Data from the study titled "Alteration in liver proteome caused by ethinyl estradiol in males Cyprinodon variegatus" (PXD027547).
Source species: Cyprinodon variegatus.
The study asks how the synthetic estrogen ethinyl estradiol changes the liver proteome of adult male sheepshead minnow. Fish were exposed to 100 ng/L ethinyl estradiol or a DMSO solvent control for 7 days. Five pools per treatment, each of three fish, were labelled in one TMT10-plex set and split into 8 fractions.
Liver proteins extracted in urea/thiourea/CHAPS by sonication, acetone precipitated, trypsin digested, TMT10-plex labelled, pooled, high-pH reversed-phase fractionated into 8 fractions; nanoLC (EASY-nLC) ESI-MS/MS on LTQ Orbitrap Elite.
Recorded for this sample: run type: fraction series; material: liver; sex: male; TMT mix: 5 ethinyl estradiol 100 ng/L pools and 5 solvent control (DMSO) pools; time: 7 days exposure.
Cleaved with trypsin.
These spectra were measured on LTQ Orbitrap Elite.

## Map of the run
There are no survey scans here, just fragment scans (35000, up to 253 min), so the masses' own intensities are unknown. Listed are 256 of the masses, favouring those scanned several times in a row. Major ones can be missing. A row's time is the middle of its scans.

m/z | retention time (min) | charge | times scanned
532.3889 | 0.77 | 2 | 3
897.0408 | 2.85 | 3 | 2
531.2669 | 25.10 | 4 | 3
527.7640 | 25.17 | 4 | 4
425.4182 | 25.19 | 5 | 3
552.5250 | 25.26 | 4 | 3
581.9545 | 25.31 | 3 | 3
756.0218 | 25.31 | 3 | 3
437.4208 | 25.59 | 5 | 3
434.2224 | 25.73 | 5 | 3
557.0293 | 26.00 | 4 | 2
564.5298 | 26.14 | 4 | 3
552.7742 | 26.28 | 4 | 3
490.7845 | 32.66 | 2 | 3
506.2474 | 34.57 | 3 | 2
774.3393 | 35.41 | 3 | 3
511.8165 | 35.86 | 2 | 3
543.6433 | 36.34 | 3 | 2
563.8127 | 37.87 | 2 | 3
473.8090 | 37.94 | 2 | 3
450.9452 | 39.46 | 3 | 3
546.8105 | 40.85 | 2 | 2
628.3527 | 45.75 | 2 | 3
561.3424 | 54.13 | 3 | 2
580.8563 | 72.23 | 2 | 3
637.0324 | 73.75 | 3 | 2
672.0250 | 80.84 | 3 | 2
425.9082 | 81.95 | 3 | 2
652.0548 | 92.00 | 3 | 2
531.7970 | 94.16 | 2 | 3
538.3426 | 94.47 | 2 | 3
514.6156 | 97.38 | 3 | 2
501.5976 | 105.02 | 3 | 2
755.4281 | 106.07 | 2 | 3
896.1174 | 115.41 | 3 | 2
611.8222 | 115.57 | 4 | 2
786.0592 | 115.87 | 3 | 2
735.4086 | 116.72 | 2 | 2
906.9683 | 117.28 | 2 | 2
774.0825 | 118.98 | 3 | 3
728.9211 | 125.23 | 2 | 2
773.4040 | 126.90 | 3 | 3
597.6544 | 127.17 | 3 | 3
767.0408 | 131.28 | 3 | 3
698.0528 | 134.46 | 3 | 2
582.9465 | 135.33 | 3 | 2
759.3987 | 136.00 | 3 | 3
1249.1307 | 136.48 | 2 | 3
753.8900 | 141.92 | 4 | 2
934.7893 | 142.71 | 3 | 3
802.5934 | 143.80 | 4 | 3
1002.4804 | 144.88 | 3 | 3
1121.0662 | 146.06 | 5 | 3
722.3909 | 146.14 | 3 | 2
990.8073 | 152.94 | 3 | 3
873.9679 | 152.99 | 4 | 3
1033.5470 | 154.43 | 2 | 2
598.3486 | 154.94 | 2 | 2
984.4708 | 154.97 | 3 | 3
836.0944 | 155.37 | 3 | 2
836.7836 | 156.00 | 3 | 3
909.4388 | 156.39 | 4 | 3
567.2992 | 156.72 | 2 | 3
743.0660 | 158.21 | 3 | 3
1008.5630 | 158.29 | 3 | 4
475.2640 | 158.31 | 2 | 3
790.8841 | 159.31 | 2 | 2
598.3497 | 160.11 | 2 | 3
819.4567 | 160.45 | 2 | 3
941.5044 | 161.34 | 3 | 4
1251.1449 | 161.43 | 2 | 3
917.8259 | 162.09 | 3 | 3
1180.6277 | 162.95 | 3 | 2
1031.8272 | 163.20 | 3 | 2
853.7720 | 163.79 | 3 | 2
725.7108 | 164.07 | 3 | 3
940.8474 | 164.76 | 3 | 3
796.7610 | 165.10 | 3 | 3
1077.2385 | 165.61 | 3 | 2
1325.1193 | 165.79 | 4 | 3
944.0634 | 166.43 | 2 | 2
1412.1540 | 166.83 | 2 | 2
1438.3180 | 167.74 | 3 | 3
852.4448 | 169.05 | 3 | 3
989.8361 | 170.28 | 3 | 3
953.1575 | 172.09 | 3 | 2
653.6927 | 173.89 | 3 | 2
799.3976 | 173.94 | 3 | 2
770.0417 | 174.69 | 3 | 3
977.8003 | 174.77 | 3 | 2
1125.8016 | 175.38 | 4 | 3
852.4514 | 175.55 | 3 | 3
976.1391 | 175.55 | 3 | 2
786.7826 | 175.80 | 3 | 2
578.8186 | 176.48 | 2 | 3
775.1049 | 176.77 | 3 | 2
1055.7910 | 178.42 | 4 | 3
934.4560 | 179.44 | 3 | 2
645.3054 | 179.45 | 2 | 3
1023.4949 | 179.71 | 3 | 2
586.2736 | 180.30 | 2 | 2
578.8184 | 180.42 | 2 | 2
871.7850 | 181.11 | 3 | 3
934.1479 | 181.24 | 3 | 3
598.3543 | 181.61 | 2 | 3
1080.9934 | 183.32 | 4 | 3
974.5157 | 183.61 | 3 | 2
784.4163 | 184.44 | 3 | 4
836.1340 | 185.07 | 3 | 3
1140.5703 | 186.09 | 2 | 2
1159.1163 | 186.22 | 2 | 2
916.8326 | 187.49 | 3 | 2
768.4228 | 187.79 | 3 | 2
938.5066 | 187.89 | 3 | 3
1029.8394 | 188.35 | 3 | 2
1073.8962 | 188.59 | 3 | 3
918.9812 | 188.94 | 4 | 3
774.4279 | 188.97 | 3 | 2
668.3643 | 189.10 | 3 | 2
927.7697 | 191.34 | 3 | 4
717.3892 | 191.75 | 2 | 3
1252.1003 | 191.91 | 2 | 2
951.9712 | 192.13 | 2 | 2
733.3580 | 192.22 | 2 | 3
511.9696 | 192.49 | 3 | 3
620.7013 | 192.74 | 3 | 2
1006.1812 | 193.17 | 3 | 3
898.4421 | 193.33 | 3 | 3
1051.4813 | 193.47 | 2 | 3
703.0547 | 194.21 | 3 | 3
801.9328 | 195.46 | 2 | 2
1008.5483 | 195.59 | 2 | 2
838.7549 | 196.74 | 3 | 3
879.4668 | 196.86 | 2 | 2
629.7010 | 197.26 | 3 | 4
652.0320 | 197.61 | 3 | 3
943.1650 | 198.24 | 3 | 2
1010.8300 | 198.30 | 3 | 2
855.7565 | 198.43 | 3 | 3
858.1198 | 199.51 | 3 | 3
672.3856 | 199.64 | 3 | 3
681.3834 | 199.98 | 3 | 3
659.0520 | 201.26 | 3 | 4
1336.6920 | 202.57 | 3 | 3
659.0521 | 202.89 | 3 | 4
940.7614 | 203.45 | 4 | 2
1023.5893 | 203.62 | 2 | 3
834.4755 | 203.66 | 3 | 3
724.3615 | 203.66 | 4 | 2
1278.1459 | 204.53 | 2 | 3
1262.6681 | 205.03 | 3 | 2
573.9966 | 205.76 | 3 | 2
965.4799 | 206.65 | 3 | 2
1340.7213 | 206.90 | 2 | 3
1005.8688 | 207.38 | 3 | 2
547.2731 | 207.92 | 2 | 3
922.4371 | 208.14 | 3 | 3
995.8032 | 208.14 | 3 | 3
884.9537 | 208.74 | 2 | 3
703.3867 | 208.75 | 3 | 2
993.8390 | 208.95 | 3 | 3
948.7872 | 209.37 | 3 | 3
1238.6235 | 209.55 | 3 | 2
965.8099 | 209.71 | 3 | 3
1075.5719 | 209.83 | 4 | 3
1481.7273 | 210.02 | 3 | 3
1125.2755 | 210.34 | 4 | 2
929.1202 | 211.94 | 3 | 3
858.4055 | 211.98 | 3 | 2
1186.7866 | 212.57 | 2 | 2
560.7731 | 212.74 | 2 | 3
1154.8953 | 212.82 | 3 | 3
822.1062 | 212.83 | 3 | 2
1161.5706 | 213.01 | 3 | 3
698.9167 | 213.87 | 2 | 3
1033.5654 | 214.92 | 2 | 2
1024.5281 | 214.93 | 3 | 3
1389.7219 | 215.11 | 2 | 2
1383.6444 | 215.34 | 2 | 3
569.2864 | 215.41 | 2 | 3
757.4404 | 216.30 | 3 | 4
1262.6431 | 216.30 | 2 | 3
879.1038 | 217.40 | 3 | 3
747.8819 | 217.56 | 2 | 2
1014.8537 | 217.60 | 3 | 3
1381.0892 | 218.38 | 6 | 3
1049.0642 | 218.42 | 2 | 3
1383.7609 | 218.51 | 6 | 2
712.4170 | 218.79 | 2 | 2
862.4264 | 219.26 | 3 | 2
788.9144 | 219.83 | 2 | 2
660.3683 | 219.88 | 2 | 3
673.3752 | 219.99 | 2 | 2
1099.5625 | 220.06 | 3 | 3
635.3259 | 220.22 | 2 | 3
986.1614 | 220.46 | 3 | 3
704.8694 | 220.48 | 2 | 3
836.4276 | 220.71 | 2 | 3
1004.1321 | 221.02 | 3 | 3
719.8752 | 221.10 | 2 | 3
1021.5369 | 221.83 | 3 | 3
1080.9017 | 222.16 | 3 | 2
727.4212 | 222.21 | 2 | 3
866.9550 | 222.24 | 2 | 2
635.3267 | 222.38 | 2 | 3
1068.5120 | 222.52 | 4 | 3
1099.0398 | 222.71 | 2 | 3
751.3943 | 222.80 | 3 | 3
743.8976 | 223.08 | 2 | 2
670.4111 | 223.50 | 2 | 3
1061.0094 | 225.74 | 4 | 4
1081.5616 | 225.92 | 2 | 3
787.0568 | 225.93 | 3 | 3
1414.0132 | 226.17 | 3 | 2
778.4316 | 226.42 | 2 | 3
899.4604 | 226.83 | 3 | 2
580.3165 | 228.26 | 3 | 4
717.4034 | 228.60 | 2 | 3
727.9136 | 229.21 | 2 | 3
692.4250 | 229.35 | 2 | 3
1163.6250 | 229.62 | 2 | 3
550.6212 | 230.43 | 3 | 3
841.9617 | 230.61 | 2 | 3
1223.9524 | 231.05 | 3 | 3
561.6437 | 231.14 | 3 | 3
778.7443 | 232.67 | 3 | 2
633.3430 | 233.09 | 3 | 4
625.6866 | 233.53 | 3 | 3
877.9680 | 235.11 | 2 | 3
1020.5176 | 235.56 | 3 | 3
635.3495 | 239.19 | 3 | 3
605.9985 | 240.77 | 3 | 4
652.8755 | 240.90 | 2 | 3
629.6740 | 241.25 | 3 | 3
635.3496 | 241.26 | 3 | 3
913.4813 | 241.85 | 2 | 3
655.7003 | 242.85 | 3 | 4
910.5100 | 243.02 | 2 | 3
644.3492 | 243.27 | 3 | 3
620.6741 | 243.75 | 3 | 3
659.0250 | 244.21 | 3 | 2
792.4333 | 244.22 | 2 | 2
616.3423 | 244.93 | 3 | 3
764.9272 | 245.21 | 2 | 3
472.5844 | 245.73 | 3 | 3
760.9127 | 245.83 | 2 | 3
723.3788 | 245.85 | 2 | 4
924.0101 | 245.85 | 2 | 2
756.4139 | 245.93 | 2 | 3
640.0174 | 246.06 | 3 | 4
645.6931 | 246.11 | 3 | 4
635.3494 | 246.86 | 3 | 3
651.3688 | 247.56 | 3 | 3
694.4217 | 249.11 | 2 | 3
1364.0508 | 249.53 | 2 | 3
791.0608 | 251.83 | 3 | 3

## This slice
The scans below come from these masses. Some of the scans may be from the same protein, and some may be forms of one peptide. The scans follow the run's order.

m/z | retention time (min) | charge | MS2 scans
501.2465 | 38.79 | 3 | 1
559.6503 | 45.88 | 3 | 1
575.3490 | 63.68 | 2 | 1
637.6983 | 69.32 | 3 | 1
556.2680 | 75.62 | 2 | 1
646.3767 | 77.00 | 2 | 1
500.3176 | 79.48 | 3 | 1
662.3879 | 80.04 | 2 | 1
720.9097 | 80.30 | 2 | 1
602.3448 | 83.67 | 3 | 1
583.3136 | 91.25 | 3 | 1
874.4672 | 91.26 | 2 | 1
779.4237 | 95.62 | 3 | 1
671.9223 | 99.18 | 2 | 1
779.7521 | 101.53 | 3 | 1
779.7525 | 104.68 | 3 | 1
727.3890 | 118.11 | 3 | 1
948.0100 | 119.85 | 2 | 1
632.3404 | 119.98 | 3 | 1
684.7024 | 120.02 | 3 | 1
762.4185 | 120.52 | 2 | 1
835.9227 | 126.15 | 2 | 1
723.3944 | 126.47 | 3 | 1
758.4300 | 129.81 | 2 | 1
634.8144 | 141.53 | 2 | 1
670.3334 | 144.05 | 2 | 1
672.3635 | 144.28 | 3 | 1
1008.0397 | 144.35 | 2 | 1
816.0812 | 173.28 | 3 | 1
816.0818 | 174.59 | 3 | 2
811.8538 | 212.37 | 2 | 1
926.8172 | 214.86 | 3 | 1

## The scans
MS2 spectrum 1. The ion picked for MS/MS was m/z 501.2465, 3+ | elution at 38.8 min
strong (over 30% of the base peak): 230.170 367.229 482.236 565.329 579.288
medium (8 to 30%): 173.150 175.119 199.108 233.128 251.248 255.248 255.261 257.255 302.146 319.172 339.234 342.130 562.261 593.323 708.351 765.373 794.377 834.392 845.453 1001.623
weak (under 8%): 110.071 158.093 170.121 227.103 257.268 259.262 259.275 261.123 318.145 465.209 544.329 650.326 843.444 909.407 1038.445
Marked peaks:
| m/z | ion |
|---|---|
| 175.119 | y1 |
| 319.172 | y3 |
| 482.236 | y4 |
| 579.288 | y5 |
| 650.326 | y6 |
| 794.377 | y8 |
| 909.407 | y9 |
| 1038.445 | y10 |
| 367.229 | b1 |
| 593.323 | b3 |
| 708.351 | b4 |
| 765.373 | b5 |
| 158.093 | y1-NH3 |
| 302.146 | y3-NH3 |
| 465.209 | y4-NH3 |
| 562.261 | y5-NH3 |
| 834.392 | b6-H2O |
| 339.234 | a1 |
| 565.329 | a3 |
| 199.108 | internal PE-CO |
| 227.103 | internal PE |
| 233.128 | internal PY-CO |
| 261.123 | internal PY |
| 318.145 | internal PYG |
| 342.130 | internal PED |
| 110.071 | immonium H |
| 230.170 | cleaved tag |
Interpretation: [+229.1629]-HPEDGSAPYGSR, probability 99%
Source protein: Fructose-1,6-bisphosphatase 1 (A0A3Q2C6C7)

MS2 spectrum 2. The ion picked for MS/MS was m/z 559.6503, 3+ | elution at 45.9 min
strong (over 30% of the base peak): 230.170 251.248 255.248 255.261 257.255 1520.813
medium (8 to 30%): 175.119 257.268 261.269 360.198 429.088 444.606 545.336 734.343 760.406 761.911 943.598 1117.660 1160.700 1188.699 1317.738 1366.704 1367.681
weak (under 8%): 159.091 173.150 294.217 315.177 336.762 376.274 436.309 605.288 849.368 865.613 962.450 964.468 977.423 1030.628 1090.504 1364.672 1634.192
Marked peaks:
| m/z | ion |
|---|---|
| 175.119 | y1 |
| 360.198 | y3 |
| 734.343 | y7 |
| 849.368 | y8 |
| 977.423 | y9 |
| 1090.504 | y10 |
| 294.217 | b1(2+) |
| 943.598 | b4 |
| 1030.628 | b5 |
| 1117.660 | b6 |
| 1188.699 | b7 |
| 1317.738 | b8 |
| 1160.700 | a7 |
| 230.170 | cleaved tag |
Interpretation: [+229.1629]-K[+229.1629]LQDSSAEANR, probability 99%
Source protein: Acid phosphatase 6, lysophosphatidic (A0A3Q2E0Y9)

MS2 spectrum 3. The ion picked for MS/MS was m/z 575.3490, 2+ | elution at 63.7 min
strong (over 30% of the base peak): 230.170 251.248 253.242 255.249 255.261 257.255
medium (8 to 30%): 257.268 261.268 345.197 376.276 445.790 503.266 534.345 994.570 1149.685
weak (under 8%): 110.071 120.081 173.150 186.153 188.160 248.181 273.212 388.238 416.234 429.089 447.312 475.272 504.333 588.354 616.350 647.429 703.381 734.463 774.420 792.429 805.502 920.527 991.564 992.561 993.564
Marked peaks:
| m/z | ion |
|---|---|
| 376.276 | y1 |
| 447.312 | y2 |
| 534.345 | y3 |
| 647.429 | y4 |
| 734.463 | y5 |
| 805.502 | y6 |
| 345.197 | b1 |
| 416.234 | b2 |
| 503.266 | b3 |
| 616.350 | b4 |
| 703.381 | b5 |
| 774.420 | b6 |
| 388.238 | a2 |
| 475.272 | a3 |
| 588.354 | a4 |
| 1149.685 | precursor |
| 230.170 | cleaved tag |
Interpretation: [+229.1629]-DASLSAK[+229.1629], probability 99%
Source protein: Non-selective voltage-gated ion channel VDAC3 (A0A3Q2EEF7)

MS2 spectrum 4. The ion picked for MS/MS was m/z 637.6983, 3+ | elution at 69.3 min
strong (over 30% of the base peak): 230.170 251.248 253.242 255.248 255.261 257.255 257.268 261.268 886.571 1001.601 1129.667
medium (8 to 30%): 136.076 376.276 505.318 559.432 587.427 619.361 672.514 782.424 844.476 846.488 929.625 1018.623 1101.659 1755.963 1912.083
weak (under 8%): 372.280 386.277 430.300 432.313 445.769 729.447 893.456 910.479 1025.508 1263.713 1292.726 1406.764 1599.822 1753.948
Marked peaks:
| m/z | ion |
|---|---|
| 376.276 | y1 |
| 505.318 | y2 |
| 619.361 | y3 |
| 782.424 | y4 |
| 910.479 | y5 |
| 1025.508 | y6 |
| 587.427 | b1 |
| 386.277 | b3(2+) |
| 886.571 | b4 |
| 1001.601 | b5 |
| 1129.667 | b6 |
| 1292.726 | b7 |
| 1406.764 | b8 |
| 893.456 | y5-NH3 |
| 559.432 | a1 |
| 672.514 | a2 |
| 1101.659 | a6 |
| 136.076 | immonium Y |
| 230.170 | cleaved tag |
Interpretation: [+229.1629]-K[+229.1629]IADDQYNEK[+229.1629], probability 99%
Source protein: Endoplasmin (A0A3Q2FP25)

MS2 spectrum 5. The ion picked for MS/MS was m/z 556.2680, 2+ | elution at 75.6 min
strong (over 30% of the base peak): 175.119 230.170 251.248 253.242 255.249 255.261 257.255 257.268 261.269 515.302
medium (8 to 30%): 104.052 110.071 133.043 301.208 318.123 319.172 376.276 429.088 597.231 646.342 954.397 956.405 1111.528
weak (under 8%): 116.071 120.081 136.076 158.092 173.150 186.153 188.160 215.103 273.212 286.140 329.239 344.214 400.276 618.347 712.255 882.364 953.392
Marked peaks:
| m/z | ion |
|---|---|
| 175.119 | y1 |
| 597.231 | y4 |
| 712.255 | y5 |
| 301.208 | b1 |
| 400.276 | b2 |
| 515.302 | b3 |
| 646.342 | b4 |
| 158.092 | y1-NH3 |
| 318.123 | y2-NH3 |
| 273.212 | a1 |
| 618.347 | a4 |
| 1111.528 | precursor |
| 104.052 | immonium M |
| 133.043 | immonium C(cam) |
| 230.170 | cleaved tag |
Interpretation: [+229.1629]-AVDMMC[+57.0215]R, probability 98%
Source protein: Acid phosphatase 6, lysophosphatidic (A0A3Q2E0Y9)

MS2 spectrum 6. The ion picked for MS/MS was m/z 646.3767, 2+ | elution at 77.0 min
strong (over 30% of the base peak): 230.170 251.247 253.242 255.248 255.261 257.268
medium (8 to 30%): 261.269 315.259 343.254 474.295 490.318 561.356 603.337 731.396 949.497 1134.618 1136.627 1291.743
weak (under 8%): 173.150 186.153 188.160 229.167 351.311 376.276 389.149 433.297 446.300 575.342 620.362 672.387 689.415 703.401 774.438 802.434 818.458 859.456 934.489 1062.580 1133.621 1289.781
Marked peaks:
| m/z | ion |
|---|---|
| 376.276 | y1 |
| 433.297 | y2 |
| 490.318 | y3 |
| 561.356 | y4 |
| 689.415 | y5 |
| 818.458 | y6 |
| 949.497 | y7 |
| 343.254 | b1 |
| 474.295 | b2 |
| 603.337 | b3 |
| 731.396 | b4 |
| 802.434 | b5 |
| 859.456 | b6 |
| 672.387 | y5-NH3 |
| 315.259 | a1 |
| 446.300 | a2 |
| 575.342 | a3 |
| 703.401 | a4 |
| 774.438 | a5 |
| 1291.743 | precursor |
| 389.149 | internal MEQ |
| 230.170 | cleaved tag |
Interpretation: [+229.1629]-IMEQAGGK[+229.1629], probability 99%
Source protein: Fructose-1,6-bisphosphatase 1 (A0A3Q2C6C7)

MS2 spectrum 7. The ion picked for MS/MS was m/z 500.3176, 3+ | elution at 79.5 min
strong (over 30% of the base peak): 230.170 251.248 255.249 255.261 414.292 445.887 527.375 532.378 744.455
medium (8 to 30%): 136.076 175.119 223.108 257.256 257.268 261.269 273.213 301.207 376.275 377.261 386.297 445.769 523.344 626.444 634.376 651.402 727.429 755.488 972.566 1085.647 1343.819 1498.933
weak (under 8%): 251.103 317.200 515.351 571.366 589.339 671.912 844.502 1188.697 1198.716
Marked peaks:
| m/z | ion |
|---|---|
| 175.119 | y1 |
| 532.378 | y2 |
| 744.455 | y4 |
| 972.566 | y6 |
| 1085.647 | y7 |
| 301.207 | b1 |
| 414.292 | b2 |
| 527.375 | b3 |
| 626.444 | b4 |
| 755.488 | b5 |
| 515.351 | y2-NH3 |
| 727.429 | y4-NH3 |
| 273.213 | a1 |
| 386.297 | a2 |
| 1498.933 | precursor |
| 230.170 | cleaved tag |
Interpretation: [+229.1629]-AIIVEPDK[+229.1629]R, probability 99%
Source protein: Fructose-1,6-bisphosphatase 1 (A0A3Q2C6C7)

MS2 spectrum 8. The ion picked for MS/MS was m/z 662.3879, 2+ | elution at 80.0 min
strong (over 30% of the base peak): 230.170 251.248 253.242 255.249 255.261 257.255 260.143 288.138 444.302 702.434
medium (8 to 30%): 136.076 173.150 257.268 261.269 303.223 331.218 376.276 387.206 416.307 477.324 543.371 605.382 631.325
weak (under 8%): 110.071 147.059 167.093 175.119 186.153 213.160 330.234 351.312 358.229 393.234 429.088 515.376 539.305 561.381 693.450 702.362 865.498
Marked peaks:
| m/z | ion |
|---|---|
| 376.276 | y1 |
| 693.450 | y4 |
| 865.498 | y6 |
| 358.229 | b1 |
| 631.325 | b4 |
| 702.362 | b5 |
| 605.382 | y3-NH3 |
| 330.234 | a1 |
| 230.170 | cleaved tag |
Interpretation: [+229.1629]-QTGDAFVK[+229.1629], probability 90%
Source protein: Acid phosphatase 6, lysophosphatidic (A0A3Q2E0Y9)

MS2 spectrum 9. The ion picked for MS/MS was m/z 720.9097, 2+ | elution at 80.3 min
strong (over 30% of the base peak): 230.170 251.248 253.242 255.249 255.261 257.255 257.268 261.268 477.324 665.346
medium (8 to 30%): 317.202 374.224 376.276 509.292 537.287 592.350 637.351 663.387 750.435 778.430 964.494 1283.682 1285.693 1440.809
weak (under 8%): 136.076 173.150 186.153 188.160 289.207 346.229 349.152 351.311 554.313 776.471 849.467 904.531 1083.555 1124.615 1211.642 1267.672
Marked peaks:
| m/z | ion |
|---|---|
| 376.276 | y1 |
| 477.324 | y2 |
| 592.350 | y3 |
| 663.387 | y4 |
| 776.471 | y5 |
| 904.531 | y6 |
| 1124.615 | y8 |
| 317.202 | b1 |
| 374.224 | b2 |
| 537.287 | b3 |
| 665.346 | b4 |
| 778.430 | b5 |
| 849.467 | b6 |
| 964.494 | b7 |
| 289.207 | a1 |
| 346.229 | a2 |
| 509.292 | a3 |
| 637.351 | a4 |
| 750.435 | a5 |
| 1440.809 | precursor |
| 349.152 | internal GYQ |
| 136.076 | immonium Y |
| 230.170 | cleaved tag |
Interpretation: [+229.1629]-SGYQLADTK[+229.1629], probability 99%
Source protein: Endoplasmin (A0A3Q2FP25)

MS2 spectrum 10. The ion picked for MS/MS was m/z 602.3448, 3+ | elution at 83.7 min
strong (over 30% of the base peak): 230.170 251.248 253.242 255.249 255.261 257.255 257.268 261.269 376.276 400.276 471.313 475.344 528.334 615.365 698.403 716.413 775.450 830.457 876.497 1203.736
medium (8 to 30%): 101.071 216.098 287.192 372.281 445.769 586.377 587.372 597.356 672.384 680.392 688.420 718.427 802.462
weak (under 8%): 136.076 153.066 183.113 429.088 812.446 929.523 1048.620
Marked peaks:
| m/z | ion |
|---|---|
| 376.276 | y1 |
| 475.344 | y2 |
| 718.427 | y4 |
| 775.450 | y5 |
| 876.497 | y6 |
| 287.192 | b1 |
| 400.276 | b2 |
| 471.313 | b3 |
| 528.334 | b4 |
| 615.365 | b5 |
| 716.413 | b6 |
| 830.457 | b7 |
| 929.523 | b8 |
| 586.377 | y3-NH3 |
| 597.356 | b5-H2O |
| 698.403 | b6-H2O |
| 812.446 | b7-H2O |
| 372.281 | a2 |
| 587.372 | a5 |
| 688.420 | a6 |
| 802.462 | a7 |
| 216.098 | internal TN |
| 101.071 | immonium Q |
| 230.170 | cleaved tag |
Interpretation: [+229.1629]-GIAGSTNVTGDQVK[+229.1629], probability 99%
Source protein: Fructose-1,6-bisphosphatase 1 (A0A3Q2C6C7)

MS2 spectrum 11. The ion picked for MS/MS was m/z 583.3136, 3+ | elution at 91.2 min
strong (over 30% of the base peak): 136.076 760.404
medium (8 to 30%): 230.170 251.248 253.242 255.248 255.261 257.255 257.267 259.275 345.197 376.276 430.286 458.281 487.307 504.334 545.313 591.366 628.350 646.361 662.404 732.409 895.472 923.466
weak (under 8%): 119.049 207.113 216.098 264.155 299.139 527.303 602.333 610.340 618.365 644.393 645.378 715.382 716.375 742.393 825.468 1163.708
Marked peaks:
| m/z | ion |
|---|---|
| 376.276 | y1 |
| 504.334 | y2 |
| 591.366 | y3 |
| 662.404 | y4 |
| 825.468 | y5 |
| 345.197 | b1 |
| 458.281 | b2 |
| 545.313 | b3 |
| 646.361 | b4 |
| 760.404 | b5 |
| 923.466 | b6 |
| 487.307 | y2-NH3 |
| 644.393 | y4-H2O |
| 645.378 | y4-NH3 |
| 527.303 | b3-H2O |
| 628.350 | b4-H2O |
| 742.393 | b5-H2O |
| 430.286 | a2 |
| 618.365 | a4 |
| 732.409 | a5 |
| 895.472 | a6 |
| 216.098 | internal TN |
| 136.076 | immonium Y |
| 230.170 | cleaved tag |
Interpretation: [+229.1629]-DISTNYYASQK[+229.1629], probability 99%
Source protein: Endoplasmin (A0A3Q2FP25)

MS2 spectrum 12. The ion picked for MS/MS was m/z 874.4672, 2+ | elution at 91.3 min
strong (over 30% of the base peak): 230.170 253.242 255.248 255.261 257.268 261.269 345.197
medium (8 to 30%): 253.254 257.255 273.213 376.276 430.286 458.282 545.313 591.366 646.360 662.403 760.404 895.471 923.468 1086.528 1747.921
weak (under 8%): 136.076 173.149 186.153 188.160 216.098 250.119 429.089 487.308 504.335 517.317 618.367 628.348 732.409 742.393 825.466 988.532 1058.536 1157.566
The same neutral mass as scan 11, at another charge and at about the same time. Recurring here: scan 11's b4, b5, b6, y1, y2, y3, y4 and y5.
Marked peaks:
| m/z | ion |
|---|---|
| 376.276 | y1 |
| 504.335 | y2 |
| 591.366 | y3 |
| 662.403 | y4 |
| 825.466 | y5 |
| 988.532 | y6 |
| 345.197 | b1 |
| 458.282 | b2 |
| 545.313 | b3 |
| 646.360 | b4 |
| 760.404 | b5 |
| 923.468 | b6 |
| 1086.528 | b7 |
| 1157.566 | b8 |
| 487.308 | y2-NH3 |
| 628.348 | b4-H2O |
| 742.393 | b5-H2O |
| 430.286 | a2 |
| 517.317 | a3 |
| 618.367 | a4 |
| 732.409 | a5 |
| 895.471 | a6 |
| 1058.536 | a7 |
| 1747.921 | precursor |
| 136.076 | immonium Y |
| 230.170 | cleaved tag |
Interpretation: [+229.1629]-DISTNYYASQK[+229.1629], probability 99%
Source protein: Endoplasmin (A0A3Q2FP25)

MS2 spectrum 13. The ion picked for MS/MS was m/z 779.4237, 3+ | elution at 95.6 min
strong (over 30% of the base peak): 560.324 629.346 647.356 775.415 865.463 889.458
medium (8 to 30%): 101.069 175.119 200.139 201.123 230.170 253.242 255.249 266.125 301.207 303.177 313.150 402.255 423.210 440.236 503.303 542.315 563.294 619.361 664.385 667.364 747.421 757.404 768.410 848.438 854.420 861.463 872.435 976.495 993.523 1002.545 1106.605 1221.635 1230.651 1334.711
Marked peaks:
| m/z | ion |
|---|---|
| 175.119 | y1 |
| 303.177 | y2 |
| 440.236 | y3 |
| 667.364 | y5 |
| 768.410 | y6 |
| 865.463 | y7 |
| 993.523 | y8 |
| 1106.605 | y9 |
| 1221.635 | y10 |
| 1334.711 | y11 |
| 301.207 | b1 |
| 402.255 | b2 |
| 503.303 | b3 |
| 560.324 | b4 |
| 647.356 | b5 |
| 775.415 | b6 |
| 889.458 | b7 |
| 1002.545 | b8 |
| 1230.651 | b10 |
| 423.210 | y3-NH3 |
| 848.438 | y7-NH3 |
| 976.495 | y8-NH3 |
| 542.315 | b4-H2O |
| 629.346 | b5-H2O |
| 757.404 | b6-H2O |
| 872.435 | b7-NH3 |
| 619.361 | a5 |
| 747.421 | a6 |
| 861.463 | a7 |
| 266.125 | internal HQ |
| 313.150 | internal PTN |
| 563.294 | internal PTNIH |
| 230.170 | cleaved tag |
Interpretation: [+229.1629]-ATTGSQNILDIQPTNIHQR, probability 99%
Source protein: Fructose-1,6-bisphosphatase 1 (A0A3Q2C6C7)

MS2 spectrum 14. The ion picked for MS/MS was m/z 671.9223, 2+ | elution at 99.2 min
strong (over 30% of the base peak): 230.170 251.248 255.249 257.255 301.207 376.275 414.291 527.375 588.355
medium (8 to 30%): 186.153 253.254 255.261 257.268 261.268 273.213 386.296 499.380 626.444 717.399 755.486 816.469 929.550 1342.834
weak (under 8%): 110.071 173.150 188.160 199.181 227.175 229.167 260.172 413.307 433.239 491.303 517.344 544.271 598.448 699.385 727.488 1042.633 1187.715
Relative to scan 7, this peptide measures about 156.10 Da lighter. The peaks in common include that scan's b1, b2, b3, b4 and b5. Moved by the same mass: that scan's y2 to 376.275 (y1 here), y4 to 588.355 (y3 here), y6 to 816.469 (y5 here), y7 to 929.550 (y6 here).
Marked peaks:
| m/z | ion |
|---|---|
| 376.275 | y1 |
| 491.303 | y2 |
| 588.355 | y3 |
| 717.399 | y4 |
| 816.469 | y5 |
| 929.550 | y6 |
| 1042.633 | y7 |
| 301.207 | b1 |
| 414.291 | b2 |
| 527.375 | b3 |
| 626.444 | b4 |
| 755.486 | b5 |
| 699.385 | y4-H2O |
| 273.213 | a1 |
| 386.296 | a2 |
| 499.380 | a3 |
| 598.448 | a4 |
| 727.488 | a5 |
| 1342.834 | precursor |
| 199.181 | internal II-CO |
| 227.175 | internal II |
| 230.170 | cleaved tag |
Interpretation: [+229.1629]-AIIVEPDK[+229.1629], probability 99%
Source protein: Fructose-1,6-bisphosphatase 1 (A0A3Q2C6C7)

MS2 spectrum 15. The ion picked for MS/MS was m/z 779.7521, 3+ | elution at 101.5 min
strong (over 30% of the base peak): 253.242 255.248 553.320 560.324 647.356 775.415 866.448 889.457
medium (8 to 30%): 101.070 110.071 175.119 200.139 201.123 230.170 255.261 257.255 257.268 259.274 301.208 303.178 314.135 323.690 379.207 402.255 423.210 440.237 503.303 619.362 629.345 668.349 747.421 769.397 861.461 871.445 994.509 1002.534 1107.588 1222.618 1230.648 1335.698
Against scan 13, this peptide measures about 0.99 Da heavier. Recurring here: scan 13's b5, b6, b7, b8, b10, y1, y2 and y3. Moved by the same mass: that scan's y5 to 668.349, y6 to 769.397, y7 to 866.448, y8 to 994.509, y9 to 1107.588.
Marked peaks:
| m/z | ion |
|---|---|
| 175.119 | y1 |
| 303.178 | y2 |
| 440.237 | y3 |
| 553.320 | y4 |
| 668.349 | y5 |
| 769.397 | y6 |
| 866.448 | y7 |
| 994.509 | y8 |
| 1107.588 | y9 |
| 1222.618 | y10 |
| 1335.698 | y11 |
| 301.208 | b1 |
| 402.255 | b2 |
| 503.303 | b3 |
| 560.324 | b4 |
| 647.356 | b5 |
| 775.415 | b6 |
| 889.457 | b7 |
| 1002.534 | b8 |
| 1230.648 | b10 |
| 423.210 | y3-NH3 |
| 629.345 | b5-H2O |
| 871.445 | b7-H2O |
| 619.362 | a5 |
| 747.421 | a6 |
| 861.461 | a7 |
| 314.135 | internal PTN[+0.9840] |
| 379.207 | internal IHQ |
| 101.070 | immonium Q |
| 110.071 | immonium H |
| 230.170 | cleaved tag |
Interpretation: [+229.1629]-ATTGSQNILDIQPTN[+0.9840]IHQR, probability 99%
Source protein: Fructose-1,6-bisphosphatase 1 (A0A3Q2C6C7)

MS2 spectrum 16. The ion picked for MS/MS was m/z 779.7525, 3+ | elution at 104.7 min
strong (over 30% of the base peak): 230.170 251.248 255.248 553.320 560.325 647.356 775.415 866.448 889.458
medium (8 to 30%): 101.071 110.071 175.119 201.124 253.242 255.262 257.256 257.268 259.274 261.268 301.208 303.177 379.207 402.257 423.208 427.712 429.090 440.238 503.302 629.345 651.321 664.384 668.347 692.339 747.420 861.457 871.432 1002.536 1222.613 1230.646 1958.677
Same precursor as scan 15, but 3 min later. The peaks in common include scan 15's b10, y1, y2, y3, y4, y5, y7 and y10.
Marked peaks:
| m/z | ion |
|---|---|
| 175.119 | y1 |
| 303.177 | y2 |
| 440.238 | y3 |
| 553.320 | y4 |
| 668.347 | y5 |
| 866.448 | y7 |
| 1222.613 | y10 |
| 301.208 | b1 |
| 402.257 | b2 |
| 503.302 | b3 |
| 560.325 | b4 |
| 647.356 | b5 |
| 775.415 | b6 |
| 889.458 | b7 |
| 1002.536 | b8 |
| 1230.646 | b10 |
| 423.208 | y3-NH3 |
| 651.321 | y5-NH3 |
| 629.345 | b5-H2O |
| 747.420 | a6 |
| 861.457 | a7 |
| 379.207 | internal IHQ |
| 692.339 | internal PTN[+0.9840]IHQ |
| 101.071 | immonium Q |
| 110.071 | immonium H |
| 230.170 | cleaved tag |
Interpretation: [+229.1629]-ATTGSQNILDIQPTN[+0.9840]IHQR, probability 99%
Source protein: Fructose-1,6-bisphosphatase 1 (A0A3Q2C6C7)

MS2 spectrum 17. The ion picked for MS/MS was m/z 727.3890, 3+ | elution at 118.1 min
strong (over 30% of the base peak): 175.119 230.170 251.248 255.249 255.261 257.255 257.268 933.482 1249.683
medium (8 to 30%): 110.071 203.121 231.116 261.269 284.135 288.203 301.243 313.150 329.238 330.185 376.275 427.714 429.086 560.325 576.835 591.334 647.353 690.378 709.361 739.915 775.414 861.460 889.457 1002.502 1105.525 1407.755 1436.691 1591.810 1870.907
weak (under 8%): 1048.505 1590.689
Compared with scan 13, the neutral mass is about 156.10 Da lighter. Shared peaks include scan 13's b4, b5, b6 and b7. Moved by the same mass: that scan's y3 to 284.135 (y2 here), y7 to 709.361 (y6 here).
Marked peaks:
| m/z | ion |
|---|---|
| 284.135 | y2 |
| 709.361 | y6 |
| 560.325 | b4 |
| 647.353 | b5 |
| 775.414 | b6 |
| 889.457 | b7 |
| 933.482 | y8-NH3 |
| 1048.505 | y9-NH3 |
| 861.460 | a7 |
| 110.071 | immonium H |
| 230.170 | cleaved tag |
Interpretation: [+229.1629]-ATTGSQNILDIQPTNIHQ, probability 85%
Source protein: Fructose-1,6-bisphosphatase 1 (A0A3Q2C6C7)

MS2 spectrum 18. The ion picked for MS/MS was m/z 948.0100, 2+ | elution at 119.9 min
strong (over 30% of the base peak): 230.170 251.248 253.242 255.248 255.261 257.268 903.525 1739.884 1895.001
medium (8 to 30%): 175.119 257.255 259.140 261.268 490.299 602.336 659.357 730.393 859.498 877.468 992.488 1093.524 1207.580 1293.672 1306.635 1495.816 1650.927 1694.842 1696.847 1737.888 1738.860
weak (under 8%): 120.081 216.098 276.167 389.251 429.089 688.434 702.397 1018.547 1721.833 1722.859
Marked peaks:
| m/z | ion |
|---|---|
| 175.119 | y1 |
| 276.167 | y2 |
| 389.251 | y3 |
| 490.299 | y4 |
| 688.434 | y6 |
| 903.525 | y8 |
| 1018.547 | y9 |
| 1293.672 | y12 |
| 1650.927 | y13 |
| 602.336 | b3 |
| 659.357 | b4 |
| 730.393 | b5 |
| 877.468 | b6 |
| 992.488 | b7 |
| 1093.524 | b8 |
| 1207.580 | b9 |
| 1306.635 | b10 |
| 259.140 | y2-NH3 |
| 702.397 | a5 |
| 1895.001 | precursor |
| 120.081 | immonium F |
| 230.170 | cleaved tag |
Interpretation: [+42.0106]-SDK[+229.1629]GAFDTNVVTLTR, probability 99%
Source protein: Fructose-1,6-bisphosphatase 1 (A0A3Q2C6C7)

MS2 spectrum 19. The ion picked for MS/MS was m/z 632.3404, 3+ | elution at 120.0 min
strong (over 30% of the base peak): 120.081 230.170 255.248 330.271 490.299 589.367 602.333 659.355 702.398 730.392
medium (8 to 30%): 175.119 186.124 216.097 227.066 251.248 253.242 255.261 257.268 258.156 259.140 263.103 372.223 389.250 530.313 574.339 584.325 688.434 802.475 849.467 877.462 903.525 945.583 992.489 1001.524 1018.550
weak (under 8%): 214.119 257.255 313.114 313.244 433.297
The same neutral mass as scan 18, in a different charge state and at about the same time. Recurring here: that scan's b6, b7, y1, y3, y4, y6, y8 and y9.
Marked peaks:
| m/z | ion |
|---|---|
| 175.119 | y1 |
| 389.250 | y3 |
| 490.299 | y4 |
| 589.367 | y5 |
| 688.434 | y6 |
| 802.475 | y7 |
| 903.525 | y8 |
| 1018.550 | y9 |
| 602.333 | b3 |
| 659.355 | b4 |
| 730.392 | b5 |
| 877.462 | b6 |
| 992.489 | b7 |
| 258.156 | y2-H2O |
| 259.140 | y2-NH3 |
| 372.223 | y3-NH3 |
| 186.124 | y3-H2O(2+) |
| 1001.524 | y9-NH3 |
| 227.066 | b2-H2O |
| 584.325 | b3-H2O |
| 574.339 | a3 |
| 702.398 | a5 |
| 849.467 | a6 |
| 214.119 | internal NV |
| 216.097 | internal TN |
| 263.103 | internal FD |
| 530.313 | internal DK[+229.1629]G |
| 120.081 | immonium F |
| 230.170 | cleaved tag |
Interpretation: [+42.0106]-SDK[+229.1629]GAFDTNVVTLTR, probability 99%
Source protein: Fructose-1,6-bisphosphatase 1 (A0A3Q2C6C7)

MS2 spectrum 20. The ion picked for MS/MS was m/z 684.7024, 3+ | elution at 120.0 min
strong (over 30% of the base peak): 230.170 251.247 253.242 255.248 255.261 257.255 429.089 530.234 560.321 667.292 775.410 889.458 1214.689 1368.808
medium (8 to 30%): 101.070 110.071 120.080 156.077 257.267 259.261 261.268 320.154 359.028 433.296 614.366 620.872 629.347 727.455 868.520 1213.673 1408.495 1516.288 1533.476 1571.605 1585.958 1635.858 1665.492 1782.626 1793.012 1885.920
Against scan 17, the neutral mass is about 128.06 Da lighter. Shared peaks include scan 17's b4, b6 and b7. Moved by the same mass: that scan's y2 to 156.077 (y1 here).
Marked peaks:
| m/z | ion |
|---|---|
| 156.077 | y1 |
| 560.321 | b4 |
| 775.410 | b6 |
| 889.458 | b7 |
| 629.347 | b5-H2O |
| 101.070 | immonium Q |
| 110.071 | immonium H |
| 230.170 | cleaved tag |
Interpretation: [+229.1629]-ATTGSQNILDIQPTNIH, probability 65%
Source protein: Fructose-1,6-bisphosphatase 1 (A0A3Q2C6C7), if the peptide is right

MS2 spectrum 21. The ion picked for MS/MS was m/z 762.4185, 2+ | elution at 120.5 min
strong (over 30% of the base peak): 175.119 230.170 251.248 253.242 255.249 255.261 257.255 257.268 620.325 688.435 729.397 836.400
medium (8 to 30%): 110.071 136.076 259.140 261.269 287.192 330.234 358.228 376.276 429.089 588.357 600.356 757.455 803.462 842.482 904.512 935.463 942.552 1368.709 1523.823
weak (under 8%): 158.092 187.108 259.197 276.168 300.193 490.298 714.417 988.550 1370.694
Compared with scan 19, this peptide measures about 371.18 Da lighter. Recurring here: that scan's y1, y4 and y6.
Marked peaks:
| m/z | ion |
|---|---|
| 175.119 | y1 |
| 276.168 | y2 |
| 490.298 | y4 |
| 688.435 | y6 |
| 803.462 | y7 |
| 904.512 | y8 |
| 287.192 | b1 |
| 358.228 | b2 |
| 620.325 | b4 |
| 836.400 | b6 |
| 935.463 | b7 |
| 158.092 | y1-NH3 |
| 259.140 | y2-NH3 |
| 259.197 | a1 |
| 330.234 | a2 |
| 1523.823 | precursor |
| 300.193 | internal VVT |
| 230.170 | cleaved tag |
Interpretation: [+229.1629]-GAFDTN[+0.9840]VVTLTR, probability 99%
Source protein: Fructose-1,6-bisphosphatase 1 (A0A3Q2C6C7)

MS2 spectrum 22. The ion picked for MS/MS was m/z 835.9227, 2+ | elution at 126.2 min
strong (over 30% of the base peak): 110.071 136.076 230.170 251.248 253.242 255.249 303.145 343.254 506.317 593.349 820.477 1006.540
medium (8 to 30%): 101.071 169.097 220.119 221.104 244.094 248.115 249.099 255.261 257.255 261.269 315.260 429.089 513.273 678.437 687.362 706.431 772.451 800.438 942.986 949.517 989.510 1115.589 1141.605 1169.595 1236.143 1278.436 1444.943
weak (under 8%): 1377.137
Marked peaks:
| m/z | ion |
|---|---|
| 303.145 | y2 |
| 343.254 | b1 |
| 506.317 | b2 |
| 593.349 | b3 |
| 706.431 | b4 |
| 820.477 | b5 |
| 949.517 | b6 |
| 1006.540 | b7 |
| 1169.595 | b8 |
| 989.510 | b7-NH3 |
| 315.260 | a1 |
| 678.437 | a4 |
| 1141.605 | a8 |
| 244.094 | internal NE |
| 101.071 | immonium Q |
| 110.071 | immonium H |
| 136.076 | immonium Y |
| 230.170 | cleaved tag |
Interpretation: [+229.1629]-IYSLNEGYAQHF, probability 99%
Source protein: Fructose-1,6-bisphosphatase 1 (A0A3Q2C6C7)

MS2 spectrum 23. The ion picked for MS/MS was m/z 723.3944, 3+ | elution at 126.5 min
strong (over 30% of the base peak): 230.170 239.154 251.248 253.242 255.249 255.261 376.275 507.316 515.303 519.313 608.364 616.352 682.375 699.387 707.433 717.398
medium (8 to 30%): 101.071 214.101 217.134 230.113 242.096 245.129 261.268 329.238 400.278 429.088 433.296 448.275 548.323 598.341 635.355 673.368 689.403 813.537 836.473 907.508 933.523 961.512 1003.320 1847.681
Marked peaks:
| m/z | ion |
|---|---|
| 376.275 | y1 |
| 507.316 | y2 |
| 608.364 | y3 |
| 707.433 | y4 |
| 836.473 | y5 |
| 907.508 | y6 |
| 329.238 | b1 |
| 400.278 | b2 |
| 515.303 | b3 |
| 616.352 | b4 |
| 717.398 | b5 |
| 961.512 | b7 |
| 598.341 | b4-H2O |
| 699.387 | b5-H2O |
| 689.403 | a5 |
| 933.523 | a7 |
| 217.134 | internal PF-CO |
| 230.113 | internal TQ |
| 245.129 | internal PF |
| 101.071 | immonium Q |
| 230.170 | cleaved tag |
Interpretation: [+229.1629]-VADTTPFATQAEVTMK[+229.1629], probability 99%
Source protein: Carbonyl reductase [NADPH] 1-like (A0A3Q2D9J1)

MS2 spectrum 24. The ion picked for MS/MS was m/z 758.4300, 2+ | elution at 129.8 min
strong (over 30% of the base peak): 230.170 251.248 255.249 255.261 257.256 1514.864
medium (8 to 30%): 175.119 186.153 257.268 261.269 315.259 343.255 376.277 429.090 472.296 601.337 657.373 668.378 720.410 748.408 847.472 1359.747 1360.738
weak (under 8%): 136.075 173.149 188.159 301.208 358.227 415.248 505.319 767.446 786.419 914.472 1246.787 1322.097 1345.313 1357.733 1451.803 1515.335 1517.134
Marked peaks:
| m/z | ion |
|---|---|
| 376.277 | y1 |
| 505.319 | y2 |
| 668.378 | y3 |
| 767.446 | y4 |
| 343.255 | b1 |
| 472.296 | b2 |
| 601.337 | b3 |
| 748.408 | b4 |
| 847.472 | b5 |
| 315.259 | a1 |
| 720.410 | a4 |
| 136.075 | immonium Y |
| 230.170 | cleaved tag |
Interpretation: [+229.1629]-LEEFVYEK[+229.1629] isolated at M+1, probability 99%
Source protein: Endophilin-B1 (A0A3Q2CW76)

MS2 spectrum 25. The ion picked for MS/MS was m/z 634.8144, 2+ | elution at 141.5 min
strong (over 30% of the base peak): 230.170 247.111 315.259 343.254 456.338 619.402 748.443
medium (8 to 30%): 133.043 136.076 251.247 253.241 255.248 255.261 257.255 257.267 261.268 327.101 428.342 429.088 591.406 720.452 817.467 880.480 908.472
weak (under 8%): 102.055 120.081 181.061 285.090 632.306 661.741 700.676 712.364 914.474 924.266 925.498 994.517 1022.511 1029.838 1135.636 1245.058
Marked peaks:
| m/z | ion |
|---|---|
| 247.111 | y2 |
| 343.254 | b1 |
| 456.338 | b2 |
| 619.402 | b3 |
| 748.443 | b4 |
| 908.472 | b5 |
| 1022.511 | b6 |
| 315.259 | a1 |
| 428.342 | a2 |
| 591.406 | a3 |
| 720.452 | a4 |
| 880.480 | a5 |
| 994.517 | a6 |
| 102.055 | immonium E |
| 133.043 | immonium C(cam) |
| 136.076 | immonium Y |
| 230.170 | cleaved tag |
Interpretation: [+229.1629]-LLYEC[+57.0215]NPM, probability 99%
Source protein: Fructose-1,6-bisphosphatase 1 (A0A3Q2C6C7)

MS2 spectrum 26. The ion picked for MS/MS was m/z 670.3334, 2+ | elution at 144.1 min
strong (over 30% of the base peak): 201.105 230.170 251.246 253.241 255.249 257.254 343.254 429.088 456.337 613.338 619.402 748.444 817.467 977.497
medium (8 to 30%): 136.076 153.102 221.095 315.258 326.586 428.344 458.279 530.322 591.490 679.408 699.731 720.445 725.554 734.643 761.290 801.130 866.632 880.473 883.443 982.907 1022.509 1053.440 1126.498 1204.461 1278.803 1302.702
Relative to scan 25, the neutral mass is about 71.04 Da heavier. Shared peaks include scan 25's b1, b2, b3, b4 and b6.
Marked peaks:
| m/z | ion |
|---|---|
| 221.095 | y2 |
| 343.254 | b1 |
| 456.337 | b2 |
| 619.402 | b3 |
| 748.444 | b4 |
| 1022.509 | b6 |
| 315.258 | a1 |
| 428.344 | a2 |
| 720.445 | a4 |
| 136.076 | immonium Y |
| 230.170 | cleaved tag |
Interpretation: [+229.1629]-LLYEC[+57.0215]NPMA, probability 99%
Source protein: Fructose-1,6-bisphosphatase 1 (A0A3Q2C6C7)

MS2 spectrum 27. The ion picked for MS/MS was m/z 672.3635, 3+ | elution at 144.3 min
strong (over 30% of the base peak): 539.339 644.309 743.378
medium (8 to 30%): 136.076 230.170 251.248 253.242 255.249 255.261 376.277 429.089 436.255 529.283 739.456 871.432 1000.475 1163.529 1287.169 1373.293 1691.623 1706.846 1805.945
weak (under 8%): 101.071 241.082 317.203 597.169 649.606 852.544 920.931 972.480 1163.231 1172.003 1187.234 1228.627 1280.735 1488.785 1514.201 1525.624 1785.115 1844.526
Marked peaks:
| m/z | ion |
|---|---|
| 376.277 | y1 |
| 539.339 | y2 |
| 739.456 | y4 |
| 852.544 | y5 |
| 317.203 | b1 |
| 529.283 | b3 |
| 644.309 | b4 |
| 743.378 | b5 |
| 871.432 | b6 |
| 1000.475 | b7 |
| 972.480 | a7 |
| 101.071 | immonium Q |
| 136.076 | immonium Y |
| 230.170 | cleaved tag |
Interpretation: [+229.1629]-SPDDVQEYISIYK[+229.1629], probability 99%
Source protein: Fructose-1,6-bisphosphatase 1 (A0A3Q2C6C7)

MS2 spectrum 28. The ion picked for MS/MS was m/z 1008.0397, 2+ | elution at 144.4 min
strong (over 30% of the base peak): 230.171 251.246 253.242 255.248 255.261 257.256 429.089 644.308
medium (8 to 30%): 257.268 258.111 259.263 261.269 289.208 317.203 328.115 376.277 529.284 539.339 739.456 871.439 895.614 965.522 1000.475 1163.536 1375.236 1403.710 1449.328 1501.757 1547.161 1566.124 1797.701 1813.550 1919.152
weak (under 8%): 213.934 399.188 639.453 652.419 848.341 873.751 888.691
Same neutral mass as scan 27, in a different charge state and at about the same time. The peaks in common include scan 27's b1, b3, b4, b6, b7, y1, y2 and y4.
Marked peaks:
| m/z | ion |
|---|---|
| 376.277 | y1 |
| 539.339 | y2 |
| 652.419 | y3 |
| 739.456 | y4 |
| 317.203 | b1 |
| 529.284 | b3 |
| 644.308 | b4 |
| 871.439 | b6 |
| 1000.475 | b7 |
| 1163.536 | b8 |
| 289.208 | a1 |
| 328.115 | internal PDD |
| 230.171 | cleaved tag |
Interpretation: [+229.1629]-SPDDVQEYISIYK[+229.1629], probability 99%
Source protein: Fructose-1,6-bisphosphatase 1 (A0A3Q2C6C7)

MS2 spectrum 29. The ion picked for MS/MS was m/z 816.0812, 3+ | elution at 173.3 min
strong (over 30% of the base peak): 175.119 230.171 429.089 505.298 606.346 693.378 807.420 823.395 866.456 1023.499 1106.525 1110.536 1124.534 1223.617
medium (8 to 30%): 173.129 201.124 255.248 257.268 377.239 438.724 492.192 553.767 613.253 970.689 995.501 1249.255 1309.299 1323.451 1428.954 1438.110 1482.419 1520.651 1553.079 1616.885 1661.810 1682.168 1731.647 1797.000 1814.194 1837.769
Marked peaks:
| m/z | ion |
|---|---|
| 175.119 | y1 |
| 823.395 | y6 |
| 1110.536 | y9 |
| 377.239 | b1 |
| 505.298 | b2 |
| 606.346 | b3 |
| 693.378 | b4 |
| 807.420 | b5 |
| 1023.499 | b7 |
| 1124.534 | b8 |
| 1223.617 | b9 |
| 1106.525 | b8-H2O |
| 995.501 | a7 |
| 173.129 | internal TV-CO |
| 201.124 | internal TV |
| 230.171 | cleaved tag |
Interpretation: [+229.1629]-FQTSNSETVLSSLEQYVER, probability 99%
Source protein: Endoplasmin (A0A3Q2FP25)

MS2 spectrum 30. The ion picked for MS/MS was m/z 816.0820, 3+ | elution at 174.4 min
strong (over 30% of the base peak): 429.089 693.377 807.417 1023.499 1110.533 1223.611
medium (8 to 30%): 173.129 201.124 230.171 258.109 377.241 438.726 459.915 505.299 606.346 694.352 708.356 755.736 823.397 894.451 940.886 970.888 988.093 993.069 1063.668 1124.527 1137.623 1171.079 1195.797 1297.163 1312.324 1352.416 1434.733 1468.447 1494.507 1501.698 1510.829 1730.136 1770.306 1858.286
The same precursor as scan 29. Shared peaks include that scan's b3, b4, b5, b7, b8, b9, y6 and y9.
Marked peaks:
| m/z | ion |
|---|---|
| 694.352 | y5 |
| 823.397 | y6 |
| 1110.533 | y9 |
| 377.241 | b1 |
| 505.299 | b2 |
| 606.346 | b3 |
| 693.377 | b4 |
| 807.417 | b5 |
| 894.451 | b6 |
| 1023.499 | b7 |
| 1124.527 | b8 |
| 1223.611 | b9 |
| 173.129 | internal TV-CO |
| 201.124 | internal TV |
| 258.109 | internal EQ |
| 230.171 | cleaved tag |
Interpretation: [+229.1629]-FQTSNSETVLSSLEQYVER, probability 99%
Source protein: Endoplasmin (A0A3Q2FP25)

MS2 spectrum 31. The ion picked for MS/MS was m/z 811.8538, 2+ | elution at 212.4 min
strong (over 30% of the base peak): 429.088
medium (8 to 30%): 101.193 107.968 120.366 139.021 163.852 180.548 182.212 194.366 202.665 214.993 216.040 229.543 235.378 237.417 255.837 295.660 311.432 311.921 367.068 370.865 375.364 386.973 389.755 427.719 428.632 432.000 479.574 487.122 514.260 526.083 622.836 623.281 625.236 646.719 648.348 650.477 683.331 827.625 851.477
Marked peaks: nothing assigned
Interpretation: unknown

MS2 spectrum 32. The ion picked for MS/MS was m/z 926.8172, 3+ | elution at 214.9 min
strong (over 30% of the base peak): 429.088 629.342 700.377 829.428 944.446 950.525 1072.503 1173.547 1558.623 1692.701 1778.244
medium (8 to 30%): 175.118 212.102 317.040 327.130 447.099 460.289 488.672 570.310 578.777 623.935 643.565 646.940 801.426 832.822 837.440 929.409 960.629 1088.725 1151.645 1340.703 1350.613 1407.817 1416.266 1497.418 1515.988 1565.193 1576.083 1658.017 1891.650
Marked peaks:
| m/z | ion |
|---|---|
| 175.118 | y1 |
| 460.289 | y4 |
| 837.440 | y7 |
| 950.525 | y8 |
| 629.342 | b4 |
| 700.377 | b5 |
| 829.428 | b6 |
| 944.446 | b7 |
| 1072.503 | b8 |
| 1173.547 | b9 |
| 801.426 | a6 |
Interpretation: [+229.1629]-VNADAEDQTASDLAVVLFETATLR, probability 90%
Source protein: Endoplasmin (A0A3Q2FP25)

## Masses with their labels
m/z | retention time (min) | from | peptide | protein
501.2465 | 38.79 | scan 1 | [+229.1629]-HPEDGSAPYGSR | Fructose-1,6-bisphosphatase 1 (A0A3Q2C6C7)
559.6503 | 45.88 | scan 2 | [+229.1629]-K[+229.1629]LQDSSAEANR | Acid phosphatase 6, lysophosphatidic (A0A3Q2E0Y9)
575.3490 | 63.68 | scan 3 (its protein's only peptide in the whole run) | [+229.1629]-DASLSAK[+229.1629] | Non-selective voltage-gated ion channel VDAC3 (A0A3Q2EEF7) (rests on one peptide)
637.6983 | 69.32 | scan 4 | [+229.1629]-K[+229.1629]IADDQYNEK[+229.1629] | Endoplasmin (A0A3Q2FP25)
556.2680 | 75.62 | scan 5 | [+229.1629]-AVDMMC[+57.0215]R | Acid phosphatase 6, lysophosphatidic (A0A3Q2E0Y9)
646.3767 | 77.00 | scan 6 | [+229.1629]-IMEQAGGK[+229.1629] | Fructose-1,6-bisphosphatase 1 (A0A3Q2C6C7)
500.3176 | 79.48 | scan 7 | [+229.1629]-AIIVEPDK[+229.1629]R | Fructose-1,6-bisphosphatase 1 (A0A3Q2C6C7)
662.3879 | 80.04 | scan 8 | [+229.1629]-QTGDAFVK[+229.1629] | Acid phosphatase 6, lysophosphatidic (A0A3Q2E0Y9)
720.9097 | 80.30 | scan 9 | [+229.1629]-SGYQLADTK[+229.1629] | Endoplasmin (A0A3Q2FP25)
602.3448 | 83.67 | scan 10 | [+229.1629]-GIAGSTNVTGDQVK[+229.1629] | Fructose-1,6-bisphosphatase 1 (A0A3Q2C6C7)
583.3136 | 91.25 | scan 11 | [+229.1629]-DISTNYYASQK[+229.1629] | Endoplasmin (A0A3Q2FP25)
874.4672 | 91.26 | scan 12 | [+229.1629]-DISTNYYASQK[+229.1629] | Endoplasmin (A0A3Q2FP25)
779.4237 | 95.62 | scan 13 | [+229.1629]-ATTGSQNILDIQPTNIHQR | Fructose-1,6-bisphosphatase 1 (A0A3Q2C6C7)
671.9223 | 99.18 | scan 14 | [+229.1629]-AIIVEPDK[+229.1629] | Fructose-1,6-bisphosphatase 1 (A0A3Q2C6C7)
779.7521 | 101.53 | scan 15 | [+229.1629]-ATTGSQNILDIQPTN[+0.9840]IHQR | Fructose-1,6-bisphosphatase 1 (A0A3Q2C6C7)
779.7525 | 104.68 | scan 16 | [+229.1629]-ATTGSQNILDIQPTN[+0.9840]IHQR | Fructose-1,6-bisphosphatase 1 (A0A3Q2C6C7)
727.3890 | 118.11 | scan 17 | [+229.1629]-ATTGSQNILDIQPTNIHQ | Fructose-1,6-bisphosphatase 1 (A0A3Q2C6C7)
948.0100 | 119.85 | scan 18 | [+42.0106]-SDK[+229.1629]GAFDTNVVTLTR | Fructose-1,6-bisphosphatase 1 (A0A3Q2C6C7)
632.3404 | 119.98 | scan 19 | [+42.0106]-SDK[+229.1629]GAFDTNVVTLTR | Fructose-1,6-bisphosphatase 1 (A0A3Q2C6C7)
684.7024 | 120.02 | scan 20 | [+229.1629]-ATTGSQNILDIQPTNIH (uncertain) | Fructose-1,6-bisphosphatase 1 (A0A3Q2C6C7), if the peptide is right
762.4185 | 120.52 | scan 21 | [+229.1629]-GAFDTN[+0.9840]VVTLTR | Fructose-1,6-bisphosphatase 1 (A0A3Q2C6C7)
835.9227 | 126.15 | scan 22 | [+229.1629]-IYSLNEGYAQHF | Fructose-1,6-bisphosphatase 1 (A0A3Q2C6C7)
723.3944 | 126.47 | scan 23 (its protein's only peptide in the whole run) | [+229.1629]-VADTTPFATQAEVTMK[+229.1629] | Carbonyl reductase [NADPH] 1-like (A0A3Q2D9J1) (rests on one peptide)
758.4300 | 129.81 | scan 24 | [+229.1629]-LEEFVYEK[+229.1629] isolated at M+1 | Endophilin-B1 (A0A3Q2CW76)
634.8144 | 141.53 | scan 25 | [+229.1629]-LLYEC[+57.0215]NPM | Fructose-1,6-bisphosphatase 1 (A0A3Q2C6C7)
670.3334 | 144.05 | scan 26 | [+229.1629]-LLYEC[+57.0215]NPMA | Fructose-1,6-bisphosphatase 1 (A0A3Q2C6C7)
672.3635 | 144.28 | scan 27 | [+229.1629]-SPDDVQEYISIYK[+229.1629] | Fructose-1,6-bisphosphatase 1 (A0A3Q2C6C7)
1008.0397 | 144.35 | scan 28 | [+229.1629]-SPDDVQEYISIYK[+229.1629] | Fructose-1,6-bisphosphatase 1 (A0A3Q2C6C7)
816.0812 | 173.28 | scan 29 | [+229.1629]-FQTSNSETVLSSLEQYVER | Endoplasmin (A0A3Q2FP25)
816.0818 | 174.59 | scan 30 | [+229.1629]-FQTSNSETVLSSLEQYVER | Endoplasmin (A0A3Q2FP25)
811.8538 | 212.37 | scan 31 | unlabelled | -
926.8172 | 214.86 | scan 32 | [+229.1629]-VNADAEDQTASDLAVVLFETATLR | Endoplasmin (A0A3Q2FP25)

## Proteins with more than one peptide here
- Scans 1, 6, 7, 10, 13, 14, 15, 16, 17, 18, 19, 21, 22, 25, 26, 27 and 28: 13 peptides of Fructose-1,6-bisphosphatase 1 (A0A3Q2C6C7). These scans cover residues 25-39, 82-95, 126-134, 232-243, 256-267, 301-309, 311-337 and 344-356 of its 360 residues. Scan 20 may belong here too.
- Scans 2, 5 and 8: 3 peptides of Acid phosphatase 6, lysophosphatidic (A0A3Q2E0Y9). These scans cover residues 279-285, 313-323 and 365-372 of its 422 residues.
- Scans 4, 9, 11, 12, 29, 30 and 32: 5 peptides of Endoplasmin (A0A3Q2FP25). These scans cover residues 476-485, 514-532, 674-684 and 703-735 of its 796 residues.